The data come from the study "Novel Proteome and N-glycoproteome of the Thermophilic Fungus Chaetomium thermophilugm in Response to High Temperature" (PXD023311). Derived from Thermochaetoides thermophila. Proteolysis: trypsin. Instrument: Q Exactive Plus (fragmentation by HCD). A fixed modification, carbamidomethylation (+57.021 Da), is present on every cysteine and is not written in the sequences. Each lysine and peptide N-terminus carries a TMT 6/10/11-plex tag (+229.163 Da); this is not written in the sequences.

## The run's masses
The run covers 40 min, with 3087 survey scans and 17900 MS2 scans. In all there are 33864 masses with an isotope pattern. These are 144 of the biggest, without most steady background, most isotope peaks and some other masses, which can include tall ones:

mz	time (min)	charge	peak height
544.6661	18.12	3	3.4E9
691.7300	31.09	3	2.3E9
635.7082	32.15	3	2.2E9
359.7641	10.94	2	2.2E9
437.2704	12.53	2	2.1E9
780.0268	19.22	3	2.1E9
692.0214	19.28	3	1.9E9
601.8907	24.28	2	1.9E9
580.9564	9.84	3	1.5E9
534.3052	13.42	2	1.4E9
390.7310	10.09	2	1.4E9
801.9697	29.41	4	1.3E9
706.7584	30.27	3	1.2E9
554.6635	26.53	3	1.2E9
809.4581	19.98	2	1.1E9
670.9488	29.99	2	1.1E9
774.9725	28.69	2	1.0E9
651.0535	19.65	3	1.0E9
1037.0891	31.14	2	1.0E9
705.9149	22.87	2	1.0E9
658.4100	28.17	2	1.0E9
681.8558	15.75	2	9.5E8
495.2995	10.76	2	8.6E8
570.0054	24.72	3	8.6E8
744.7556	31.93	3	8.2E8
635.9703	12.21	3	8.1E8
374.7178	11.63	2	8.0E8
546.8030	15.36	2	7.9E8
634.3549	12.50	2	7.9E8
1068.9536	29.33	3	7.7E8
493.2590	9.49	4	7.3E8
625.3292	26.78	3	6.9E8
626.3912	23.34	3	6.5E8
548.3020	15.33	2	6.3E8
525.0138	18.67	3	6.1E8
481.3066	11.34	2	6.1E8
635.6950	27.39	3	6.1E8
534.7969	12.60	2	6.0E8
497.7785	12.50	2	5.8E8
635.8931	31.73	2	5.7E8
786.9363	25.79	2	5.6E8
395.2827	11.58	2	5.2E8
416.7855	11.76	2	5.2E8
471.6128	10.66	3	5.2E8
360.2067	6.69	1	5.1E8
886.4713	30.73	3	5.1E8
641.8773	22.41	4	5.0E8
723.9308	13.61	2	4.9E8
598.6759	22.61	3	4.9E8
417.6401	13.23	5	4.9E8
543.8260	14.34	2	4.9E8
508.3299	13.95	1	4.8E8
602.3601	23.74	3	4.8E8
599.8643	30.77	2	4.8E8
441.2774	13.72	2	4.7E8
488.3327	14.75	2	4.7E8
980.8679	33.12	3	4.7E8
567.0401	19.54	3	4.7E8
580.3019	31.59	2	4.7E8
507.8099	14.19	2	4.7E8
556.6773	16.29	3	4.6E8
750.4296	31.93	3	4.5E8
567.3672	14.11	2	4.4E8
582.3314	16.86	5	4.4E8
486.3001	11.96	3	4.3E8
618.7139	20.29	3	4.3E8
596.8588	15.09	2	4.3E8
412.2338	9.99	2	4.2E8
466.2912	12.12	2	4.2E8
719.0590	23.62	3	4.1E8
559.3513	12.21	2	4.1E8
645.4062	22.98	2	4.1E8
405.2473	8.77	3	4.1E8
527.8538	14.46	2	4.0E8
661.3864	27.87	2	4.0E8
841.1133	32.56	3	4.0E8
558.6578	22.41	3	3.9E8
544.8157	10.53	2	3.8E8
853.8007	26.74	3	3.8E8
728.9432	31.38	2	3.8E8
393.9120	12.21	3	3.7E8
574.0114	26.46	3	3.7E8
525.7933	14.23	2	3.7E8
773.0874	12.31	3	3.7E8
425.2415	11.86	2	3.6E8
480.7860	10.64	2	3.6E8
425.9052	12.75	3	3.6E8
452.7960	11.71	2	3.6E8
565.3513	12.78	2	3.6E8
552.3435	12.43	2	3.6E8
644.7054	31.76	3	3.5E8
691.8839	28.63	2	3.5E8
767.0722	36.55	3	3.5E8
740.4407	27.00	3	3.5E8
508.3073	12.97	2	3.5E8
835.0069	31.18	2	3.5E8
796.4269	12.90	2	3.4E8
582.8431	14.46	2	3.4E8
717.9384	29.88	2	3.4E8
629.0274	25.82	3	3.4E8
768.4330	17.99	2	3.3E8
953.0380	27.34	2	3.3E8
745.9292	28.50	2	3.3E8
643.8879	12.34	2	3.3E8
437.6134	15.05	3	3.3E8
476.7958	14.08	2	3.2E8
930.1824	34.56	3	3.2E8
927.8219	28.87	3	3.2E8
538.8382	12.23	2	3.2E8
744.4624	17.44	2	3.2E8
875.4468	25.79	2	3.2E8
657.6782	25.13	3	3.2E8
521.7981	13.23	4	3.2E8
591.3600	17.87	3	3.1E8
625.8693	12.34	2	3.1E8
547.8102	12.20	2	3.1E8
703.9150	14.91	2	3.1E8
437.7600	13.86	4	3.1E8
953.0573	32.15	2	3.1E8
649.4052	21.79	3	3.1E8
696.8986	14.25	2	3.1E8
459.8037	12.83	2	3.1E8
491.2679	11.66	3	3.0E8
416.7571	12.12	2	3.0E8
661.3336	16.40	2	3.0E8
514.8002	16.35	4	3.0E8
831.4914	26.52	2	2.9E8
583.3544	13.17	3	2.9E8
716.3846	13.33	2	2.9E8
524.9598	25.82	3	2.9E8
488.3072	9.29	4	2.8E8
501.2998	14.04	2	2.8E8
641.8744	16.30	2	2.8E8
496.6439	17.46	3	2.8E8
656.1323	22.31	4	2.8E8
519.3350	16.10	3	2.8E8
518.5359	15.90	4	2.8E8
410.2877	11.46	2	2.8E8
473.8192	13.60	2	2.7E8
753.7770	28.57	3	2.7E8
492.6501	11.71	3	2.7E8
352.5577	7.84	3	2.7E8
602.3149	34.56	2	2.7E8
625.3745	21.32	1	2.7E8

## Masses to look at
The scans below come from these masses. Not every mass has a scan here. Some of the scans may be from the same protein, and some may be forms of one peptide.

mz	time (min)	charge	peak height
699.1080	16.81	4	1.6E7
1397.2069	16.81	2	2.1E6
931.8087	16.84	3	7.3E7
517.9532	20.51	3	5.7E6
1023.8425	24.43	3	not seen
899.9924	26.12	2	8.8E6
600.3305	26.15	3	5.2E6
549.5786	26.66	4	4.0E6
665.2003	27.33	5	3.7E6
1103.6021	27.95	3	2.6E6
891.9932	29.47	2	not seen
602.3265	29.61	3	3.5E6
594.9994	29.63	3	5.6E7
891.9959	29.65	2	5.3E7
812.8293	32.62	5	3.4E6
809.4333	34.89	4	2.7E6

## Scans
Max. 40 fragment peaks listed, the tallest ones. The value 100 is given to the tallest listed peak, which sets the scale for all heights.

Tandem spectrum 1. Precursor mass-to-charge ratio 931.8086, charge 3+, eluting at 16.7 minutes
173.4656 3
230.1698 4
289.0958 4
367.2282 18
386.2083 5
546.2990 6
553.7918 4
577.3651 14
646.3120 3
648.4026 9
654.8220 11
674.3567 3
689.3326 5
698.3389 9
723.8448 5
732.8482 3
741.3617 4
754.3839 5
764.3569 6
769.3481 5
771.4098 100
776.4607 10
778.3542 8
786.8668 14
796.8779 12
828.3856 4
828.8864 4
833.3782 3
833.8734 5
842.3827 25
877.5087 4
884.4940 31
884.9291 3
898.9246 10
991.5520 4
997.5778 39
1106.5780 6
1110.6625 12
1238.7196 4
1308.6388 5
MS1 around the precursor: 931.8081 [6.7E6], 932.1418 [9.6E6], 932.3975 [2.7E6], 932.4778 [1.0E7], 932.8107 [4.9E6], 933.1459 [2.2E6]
Possible peptides:
#1 HPIAQTNDSDSCQIIIPQSQVGR: 99%
Protein: Rab GDP dissociation inhibitor (CTHT_0029670, G0S8F2, Chaetomium thermophilum)
Fragment matches: 546.2990: y5; 674.3567: y6; 771.4098: y7; 386.2083: y7^2+; 884.4940: y8; 997.5778: y9; 1110.6625: y10; 1238.7196: y11; 367.2282: b1; 577.3651: b3; 648.4026: b4; 776.4607: b5; 877.5087: b6; 991.5520: b7; 1106.5780: b8; 553.7918: b8^2+; 1308.6388: b10; 654.8220: b10^2+; 698.3389: b11^2+; 778.3542: b12^2+; 842.3827: b13^2+; 898.9246: b14^2+; 754.3839: y7-NH3; 646.3120: b10-NH3^2+; 689.3326: b11-H2O^2+; 769.3481: b12-H2O^2+; 833.3782: b13-H2O^2+; 833.8734: b13-NH3^2+; 289.0958: internal-CQ; 230.1698: intact tag

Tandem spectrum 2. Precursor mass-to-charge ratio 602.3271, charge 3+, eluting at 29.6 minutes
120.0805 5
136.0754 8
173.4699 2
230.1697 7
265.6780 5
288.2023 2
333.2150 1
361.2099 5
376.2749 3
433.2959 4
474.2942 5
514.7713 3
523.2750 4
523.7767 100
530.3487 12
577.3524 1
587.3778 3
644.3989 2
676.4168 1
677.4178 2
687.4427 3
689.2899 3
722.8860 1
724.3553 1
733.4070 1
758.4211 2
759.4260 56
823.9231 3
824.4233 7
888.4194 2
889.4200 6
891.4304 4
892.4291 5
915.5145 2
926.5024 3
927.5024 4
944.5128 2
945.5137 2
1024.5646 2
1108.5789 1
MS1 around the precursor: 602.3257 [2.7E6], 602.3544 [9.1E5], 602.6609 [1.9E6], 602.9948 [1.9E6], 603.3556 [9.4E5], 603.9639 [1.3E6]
Possible peptides:
#1 MILGDPSYFPGK with a sodium ion in place of a proton (+21.982 Da); the site is not settled: 90%
Protein: Rab GDP dissociation inhibitor (CTHT_0029670, G0S8F2, Chaetomium thermophilum)
Fragment matches: 376.2749: y1; 433.2959: y2; 530.3487: y3; 265.6780: y3^2+; 677.4178: y4; 1024.5646: y7; 722.8860: y11^2+; 361.2099: b1; 474.2942: b2; 587.3778: b3; 644.3989: b4; 333.2150: a1; 120.0805: immonium F; 136.0754: immonium Y; 230.1697: intact tag

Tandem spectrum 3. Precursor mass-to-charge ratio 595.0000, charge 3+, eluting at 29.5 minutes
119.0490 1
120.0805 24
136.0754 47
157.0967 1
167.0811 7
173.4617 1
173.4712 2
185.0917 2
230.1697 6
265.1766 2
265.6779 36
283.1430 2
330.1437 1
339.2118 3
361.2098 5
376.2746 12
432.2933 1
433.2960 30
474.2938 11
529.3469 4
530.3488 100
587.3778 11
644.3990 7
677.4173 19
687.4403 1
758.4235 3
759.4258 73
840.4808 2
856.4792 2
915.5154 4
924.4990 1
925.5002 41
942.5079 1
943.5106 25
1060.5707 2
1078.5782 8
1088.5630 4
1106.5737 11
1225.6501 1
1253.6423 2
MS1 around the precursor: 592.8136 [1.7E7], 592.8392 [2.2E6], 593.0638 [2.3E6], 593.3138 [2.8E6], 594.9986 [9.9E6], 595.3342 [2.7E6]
Compared with scan 2, the neutral mass is about 21.98 Da lighter. Shared peaks include that scan's b2, b3, b4, y1, y2, y3, y3^2+ and y4.
Possible peptides:
#1 MILGDPSYFPGK: 99%
Protein: Rab GDP dissociation inhibitor (CTHT_0029670, G0S8F2, Chaetomium thermophilum)
Fragment matches: 376.2746: y1; 433.2960: y2; 530.3488: y3; 265.6779: y3^2+; 677.4173: y4; 339.2118: y4^2+; 840.4808: y5; 361.2098: b1; 474.2938: b2; 587.3778: b3; 644.3990: b4; 759.4258: b5; 856.4792: b6; 943.5106: b7; 1106.5737: b8; 1253.6423: b9; 925.5002: b7-H2O; 1088.5630: b8-H2O; 915.5154: a7; 1078.5782: a8; 1225.6501: a9; 157.0967: internal-PS-CO; 167.0811: internal-PS-H2O; 185.0917: internal-PS; 120.0805: immonium F; 136.0754: immonium Y; 230.1697: intact tag

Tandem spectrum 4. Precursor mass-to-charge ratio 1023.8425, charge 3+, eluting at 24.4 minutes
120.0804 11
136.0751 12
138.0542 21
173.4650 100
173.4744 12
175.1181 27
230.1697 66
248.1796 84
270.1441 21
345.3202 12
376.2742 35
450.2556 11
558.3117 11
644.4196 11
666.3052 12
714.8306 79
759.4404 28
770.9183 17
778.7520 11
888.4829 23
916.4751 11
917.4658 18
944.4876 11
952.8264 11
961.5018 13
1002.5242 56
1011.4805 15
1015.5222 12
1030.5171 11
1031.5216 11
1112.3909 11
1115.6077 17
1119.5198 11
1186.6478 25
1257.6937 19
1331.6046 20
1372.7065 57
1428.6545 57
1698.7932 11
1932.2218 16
Possible peptides:
#1 LSTLDENLAADPATPPDSDAGTETSPVR: 90%
Protein: Voltage-gated chloride channel-like protein (CTHT_0070490, G0SHL8, Chaetomium thermophilum)
Fragment matches: 175.1181: y1; 917.4658: y9; 1119.5198: y11; 1331.6046: y13; 666.3052: y13^2+; 1428.6545: y14; 714.8306: y14^2+; 644.4196: b4; 759.4404: b5; 888.4829: b6; 1002.5242: b7; 1115.6077: b8; 1186.6478: b9; 1257.6937: b10; 1372.7065: b11; 270.1441: internal-PAT; 230.1697: intact tag

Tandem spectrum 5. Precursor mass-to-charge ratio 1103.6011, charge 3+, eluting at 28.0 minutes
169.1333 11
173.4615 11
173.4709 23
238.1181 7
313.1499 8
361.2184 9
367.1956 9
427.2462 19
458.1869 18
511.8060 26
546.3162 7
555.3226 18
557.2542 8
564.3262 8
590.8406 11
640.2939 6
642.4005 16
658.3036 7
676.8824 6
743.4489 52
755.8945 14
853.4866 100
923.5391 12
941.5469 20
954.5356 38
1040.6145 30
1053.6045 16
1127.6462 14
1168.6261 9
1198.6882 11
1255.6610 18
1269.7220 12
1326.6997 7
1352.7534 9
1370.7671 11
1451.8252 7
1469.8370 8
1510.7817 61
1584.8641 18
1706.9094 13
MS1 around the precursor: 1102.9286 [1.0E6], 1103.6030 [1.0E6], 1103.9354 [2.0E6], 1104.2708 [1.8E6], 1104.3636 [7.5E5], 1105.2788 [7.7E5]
Possible peptides: unknown

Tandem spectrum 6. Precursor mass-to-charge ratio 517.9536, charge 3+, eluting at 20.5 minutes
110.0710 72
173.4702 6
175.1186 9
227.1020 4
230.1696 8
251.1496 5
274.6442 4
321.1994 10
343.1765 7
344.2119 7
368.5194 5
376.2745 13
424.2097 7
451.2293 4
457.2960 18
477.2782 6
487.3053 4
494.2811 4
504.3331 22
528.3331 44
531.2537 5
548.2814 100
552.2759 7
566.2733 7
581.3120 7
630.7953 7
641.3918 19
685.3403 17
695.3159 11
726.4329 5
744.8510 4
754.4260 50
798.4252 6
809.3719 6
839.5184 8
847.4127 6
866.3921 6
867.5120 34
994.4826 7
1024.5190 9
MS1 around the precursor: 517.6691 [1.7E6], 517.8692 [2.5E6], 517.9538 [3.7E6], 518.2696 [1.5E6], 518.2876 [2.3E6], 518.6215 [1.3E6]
Possible peptides:
#1 NLAPELHPFER: 99%
Protein: DDB1- and CUL4-associated factor 13 (CTHT_0005890, G0RY94, Chaetomium thermophilum)
Fragment matches: 175.1186: y1; 451.2293: y3; 548.2814: y4; 274.6442: y4^2+; 685.3403: y5; 343.1765: y5^2+; 798.4252: y6; 1024.5190: y8; 344.2119: b1; 457.2960: b2; 528.3331: b3; 754.4260: b5; 867.5120: b6; 531.2537: y4-NH3; 494.2811: b7-NH3^2+; 726.4329: a5; 839.5184: a6; 227.1020: internal-PE; 251.1496: internal-LH; 110.0710: immonium H; 230.1696: intact tag

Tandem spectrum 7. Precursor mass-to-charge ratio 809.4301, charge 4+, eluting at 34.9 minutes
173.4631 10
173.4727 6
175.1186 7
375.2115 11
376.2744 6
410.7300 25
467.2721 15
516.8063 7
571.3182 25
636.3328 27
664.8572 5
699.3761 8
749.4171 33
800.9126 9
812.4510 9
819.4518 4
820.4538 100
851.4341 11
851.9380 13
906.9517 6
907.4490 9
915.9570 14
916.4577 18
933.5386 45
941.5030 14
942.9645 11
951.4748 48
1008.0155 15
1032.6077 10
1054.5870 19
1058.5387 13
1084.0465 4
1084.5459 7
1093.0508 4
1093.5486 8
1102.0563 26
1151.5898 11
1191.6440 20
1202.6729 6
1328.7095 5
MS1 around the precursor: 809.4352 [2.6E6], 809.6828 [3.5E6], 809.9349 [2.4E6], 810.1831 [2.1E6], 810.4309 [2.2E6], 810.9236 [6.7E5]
Possible peptides:
#1 GYWIAIVSTIAETSANHHLELQPGLER: 99%
Protein: Rab GDP dissociation inhibitor (CTHT_0029670, G0S8F2, Chaetomium thermophilum)
Fragment matches: 175.1186: y1; 571.3182: y5; 699.3761: y6; 941.5030: y8; 1054.5870: y9; 1191.6440: y10; 1328.7095: y11; 664.8572: y11^2+; 800.9126: y14^2+; 851.4341: y15^2+; 915.9570: y16^2+; 951.4748: y17^2+; 1008.0155: y18^2+; 1058.5387: y19^2+; 1102.0563: y20^2+; 1151.5898: y21^2+; 636.3328: b3; 749.4171: b4; 820.4538: b5; 933.5386: b6; 1032.6077: b7; 906.9517: y16-H2O^2+; 907.4490: y16-NH3^2+; 942.9645: y17-NH3^2+; 1093.0508: y20-H2O^2+; 1093.5486: y20-NH3^2+; 1202.6729: b9-H2O; 851.9380: y15^2+ isotope; 916.4577: y16^2+ isotope

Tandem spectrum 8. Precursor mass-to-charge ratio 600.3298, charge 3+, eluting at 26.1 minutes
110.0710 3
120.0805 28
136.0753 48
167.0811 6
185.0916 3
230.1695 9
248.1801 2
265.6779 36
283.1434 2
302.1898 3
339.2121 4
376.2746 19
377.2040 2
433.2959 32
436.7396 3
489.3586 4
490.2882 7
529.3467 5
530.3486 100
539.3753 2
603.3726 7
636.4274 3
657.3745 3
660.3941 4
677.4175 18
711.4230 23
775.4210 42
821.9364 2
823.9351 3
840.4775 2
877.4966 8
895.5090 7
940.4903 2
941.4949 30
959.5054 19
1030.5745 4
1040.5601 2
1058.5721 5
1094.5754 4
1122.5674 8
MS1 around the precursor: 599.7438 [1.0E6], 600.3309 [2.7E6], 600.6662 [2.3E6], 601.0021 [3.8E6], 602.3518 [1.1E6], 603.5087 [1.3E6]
Compared with scan 3, this peptide measures about 15.99 Da heavier. Recurring here: scan 3's y1, y2, y3, y3^2+, y4, y4^2+ and y5. Shifted by that mass: scan 3's b1 to 377.2040, b2 to 490.2882, b3 to 603.3726, b4 to 660.3941, b5 to 775.4210.
Possible peptides:
#1 M(+15.99)ILGDPSYFPGK: 99%
Protein: Rab GDP dissociation inhibitor (CTHT_0029670, G0S8F2, Chaetomium thermophilum)
Fragment matches: 376.2746: y1; 433.2959: y2; 530.3486: y3; 265.6779: y3^2+; 677.4175: y4; 339.2121: y4^2+; 840.4775: y5; 377.2040: b1; 490.2882: b2; 603.3726: b3; 660.3941: b4; 775.4210: b5; 959.5054: b7; 1122.5674: b8; 539.3753: b3-CH4SO; 711.4230: b5-CH4SO; 895.5090: b7-CH4SO; 941.4949: b7-H2O; 1058.5721: b8-CH4SO; 1094.5754: a8; 167.0811: internal-PS-H2O; 185.0916: internal-PS; 120.0805: immonium F; 136.0753: immonium Y; 230.1695: intact tag

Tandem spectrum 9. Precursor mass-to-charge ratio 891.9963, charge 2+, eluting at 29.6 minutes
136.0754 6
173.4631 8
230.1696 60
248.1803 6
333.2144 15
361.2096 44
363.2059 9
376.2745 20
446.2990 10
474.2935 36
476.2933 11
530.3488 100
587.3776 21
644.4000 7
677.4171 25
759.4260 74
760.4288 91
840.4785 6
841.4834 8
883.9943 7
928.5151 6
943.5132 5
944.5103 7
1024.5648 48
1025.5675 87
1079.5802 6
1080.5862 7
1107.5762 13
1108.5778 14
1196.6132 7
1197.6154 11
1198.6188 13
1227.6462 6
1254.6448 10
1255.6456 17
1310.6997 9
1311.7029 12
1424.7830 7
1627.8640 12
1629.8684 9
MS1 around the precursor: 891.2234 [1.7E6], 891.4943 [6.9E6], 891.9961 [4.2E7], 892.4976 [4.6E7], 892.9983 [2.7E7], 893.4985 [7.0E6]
Same neutral mass as scan 3, at another charge and at about the same time. Shared peaks include scan 3's b3, b4, b5, b7, y1, y3, y4 and y5.
Possible peptides:
#1 MILGDPSYFPGK: 99%
Protein: Rab GDP dissociation inhibitor (CTHT_0029670, G0S8F2, Chaetomium thermophilum)
Fragment matches: 376.2745: y1; 530.3488: y3; 677.4171: y4; 840.4785: y5; 1024.5648: y7; 1196.6132: y9; 361.2096: b1; 474.2935: b2; 587.3776: b3; 644.4000: b4; 759.4260: b5; 943.5132: b7; 333.2144: a1; 446.2990: a2; 136.0754: immonium Y; 230.1696: intact tag

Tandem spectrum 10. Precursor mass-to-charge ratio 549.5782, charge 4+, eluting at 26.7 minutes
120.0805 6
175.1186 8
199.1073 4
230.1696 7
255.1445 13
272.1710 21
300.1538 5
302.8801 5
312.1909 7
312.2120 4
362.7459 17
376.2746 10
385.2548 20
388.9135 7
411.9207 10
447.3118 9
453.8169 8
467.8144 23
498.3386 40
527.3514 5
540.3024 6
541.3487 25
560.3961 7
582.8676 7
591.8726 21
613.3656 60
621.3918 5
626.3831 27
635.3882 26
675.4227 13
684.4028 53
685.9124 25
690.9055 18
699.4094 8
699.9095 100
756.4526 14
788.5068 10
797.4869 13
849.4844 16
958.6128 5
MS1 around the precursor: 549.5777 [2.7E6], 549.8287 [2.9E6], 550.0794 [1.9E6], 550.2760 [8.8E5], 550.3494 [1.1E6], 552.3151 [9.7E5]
Possible peptides:
#1 HKPIFTSELADIIPR: 99%
Protein: Voltage-gated chloride channel-like protein (CTHT_0070490, G0SHL8, Chaetomium thermophilum)
Fragment matches: 175.1186: y1; 272.1710: y2; 385.2548: y3; 498.3386: y4; 613.3656: y5; 684.4028: y6; 797.4869: y7; 362.7459: b2^2+; 467.8144: b4^2+; 312.2120: b4^3+; 541.3487: b5^2+; 591.8726: b6^2+; 635.3882: b7^2+; 699.9095: b8^2+; 756.4526: b9^2+; 849.4844: b11^2+; 255.1445: y2-NH3; 582.8676: b6-H2O^2+; 626.3831: b7-H2O^2+; 690.9055: b8-H2O^2+; 300.1538: internal-LAD; 120.0805: immonium F; 230.1696: intact tag

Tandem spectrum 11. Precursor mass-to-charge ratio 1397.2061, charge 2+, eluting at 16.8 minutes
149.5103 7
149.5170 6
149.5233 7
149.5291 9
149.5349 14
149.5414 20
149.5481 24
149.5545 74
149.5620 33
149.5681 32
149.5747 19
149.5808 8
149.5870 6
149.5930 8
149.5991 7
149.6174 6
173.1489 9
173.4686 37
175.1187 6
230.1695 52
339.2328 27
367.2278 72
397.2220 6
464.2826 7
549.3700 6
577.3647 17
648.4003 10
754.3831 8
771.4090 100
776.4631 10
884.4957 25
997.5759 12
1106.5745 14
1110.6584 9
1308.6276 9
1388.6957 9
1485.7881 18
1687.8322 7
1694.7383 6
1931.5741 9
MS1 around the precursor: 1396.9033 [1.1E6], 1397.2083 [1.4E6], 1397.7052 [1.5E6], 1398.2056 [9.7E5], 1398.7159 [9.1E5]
Same neutral mass as scan 1, at another charge and at about the same time. The peaks in common include scan 1's b4, b5, b8, b10, y7, y8, y9 and y10.
Possible peptides:
#1 HPIAQTNDSDSCQIIIPQSQVGR: 99%
Protein: Rab GDP dissociation inhibitor (CTHT_0029670, G0S8F2, Chaetomium thermophilum)
Fragment matches: 175.1187: y1; 771.4090: y7; 884.4957: y8; 997.5759: y9; 1110.6584: y10; 1485.7881: y13; 1687.8322: y15; 367.2278: b1; 464.2826: b2; 577.3647: b3; 648.4003: b4; 776.4631: b5; 1106.5745: b8; 1308.6276: b10; 754.3831: y7-NH3; 339.2328: a1; 549.3700: a3; 1388.6957: prec-NH3^2+; 230.1695: intact tag

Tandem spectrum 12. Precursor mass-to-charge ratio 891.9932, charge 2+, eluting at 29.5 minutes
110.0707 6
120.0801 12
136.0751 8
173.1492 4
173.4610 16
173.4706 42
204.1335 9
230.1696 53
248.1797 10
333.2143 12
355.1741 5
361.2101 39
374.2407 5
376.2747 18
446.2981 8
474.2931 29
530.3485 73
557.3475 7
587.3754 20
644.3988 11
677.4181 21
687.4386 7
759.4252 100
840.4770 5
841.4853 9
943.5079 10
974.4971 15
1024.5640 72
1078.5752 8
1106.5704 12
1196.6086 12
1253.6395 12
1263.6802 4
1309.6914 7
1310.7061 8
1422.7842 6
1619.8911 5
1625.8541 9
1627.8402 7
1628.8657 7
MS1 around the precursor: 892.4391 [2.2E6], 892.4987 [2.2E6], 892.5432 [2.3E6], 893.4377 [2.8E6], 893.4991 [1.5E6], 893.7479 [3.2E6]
Same precursor as scan 9 and at about the same time. The peaks in common include that scan's b5, b7, y1, y3, y4, y5, y7 and y9.
Possible peptides:
#1 MILGDPSYFPGK: 99%
Protein: Rab GDP dissociation inhibitor (CTHT_0029670, G0S8F2, Chaetomium thermophilum)
Fragment matches: 376.2747: y1; 530.3485: y3; 677.4181: y4; 840.4770: y5; 1024.5640: y7; 1196.6086: y9; 1309.6914: y10; 1422.7842: y11; 361.2101: b1; 474.2931: b2; 587.3754: b3; 644.3988: b4; 759.4252: b5; 943.5079: b7; 1106.5704: b8; 1253.6395: b9; 333.2143: a1; 446.2981: a2; 1078.5752: a8; 120.0801: immonium F; 136.0751: immonium Y; 230.1696: intact tag; 1310.7061: y10 isotope

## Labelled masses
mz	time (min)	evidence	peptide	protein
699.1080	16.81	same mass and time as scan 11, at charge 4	HPIAQTNDSDSCQIIIPQSQVGR	Rab GDP dissociation inhibitor (G0S8F2)
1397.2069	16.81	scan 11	HPIAQTNDSDSCQIIIPQSQVGR	Rab GDP dissociation inhibitor (G0S8F2)
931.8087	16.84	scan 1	HPIAQTNDSDSCQIIIPQSQVGR	Rab GDP dissociation inhibitor (G0S8F2)
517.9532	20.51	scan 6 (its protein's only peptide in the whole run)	NLAPELHPFER	DDB1- and CUL4-associated factor 13 (G0RY94) (rests on one peptide)
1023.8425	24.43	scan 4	LSTLDENLAADPATPPDSDAGTETSPVR	Voltage-gated chloride channel-like protein (G0SHL8)
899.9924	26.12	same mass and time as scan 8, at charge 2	M(+15.99)ILGDPSYFPGK	Rab GDP dissociation inhibitor (G0S8F2)
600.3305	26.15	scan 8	M(+15.99)ILGDPSYFPGK	Rab GDP dissociation inhibitor (G0S8F2)
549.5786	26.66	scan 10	HKPIFTSELADIIPR	Voltage-gated chloride channel-like protein (G0SHL8)
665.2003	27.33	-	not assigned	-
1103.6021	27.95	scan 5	not assigned	-
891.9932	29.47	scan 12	MILGDPSYFPGK	Rab GDP dissociation inhibitor (G0S8F2)
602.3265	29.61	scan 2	MILGDPSYFPGK, carrying a sodium ion in place of a proton (+21.982 Da) at an undetermined site	Rab GDP dissociation inhibitor (G0S8F2)
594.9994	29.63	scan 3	MILGDPSYFPGK	Rab GDP dissociation inhibitor (G0S8F2)
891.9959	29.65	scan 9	MILGDPSYFPGK	Rab GDP dissociation inhibitor (G0S8F2)
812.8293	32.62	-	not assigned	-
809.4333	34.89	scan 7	GYWIAIVSTIAETSANHHLELQPGLER	Rab GDP dissociation inhibitor (G0S8F2)

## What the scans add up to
- Scans 1, 2, 3, 7, 8, 9, 11 and 12: 3 peptides of Rab GDP dissociation inhibitor (CTHT_0029670, G0S8F2, Chaetomium thermophilum). These scans cover residues 299-310, 326-348 and 367-393 of its 465 residues.
- Scans 4 and 10: 2 peptides of Voltage-gated chloride channel-like protein (CTHT_0070490, G0SHL8, Chaetomium thermophilum). These scans cover residues 283-310 and 729-743 of its 898 residues.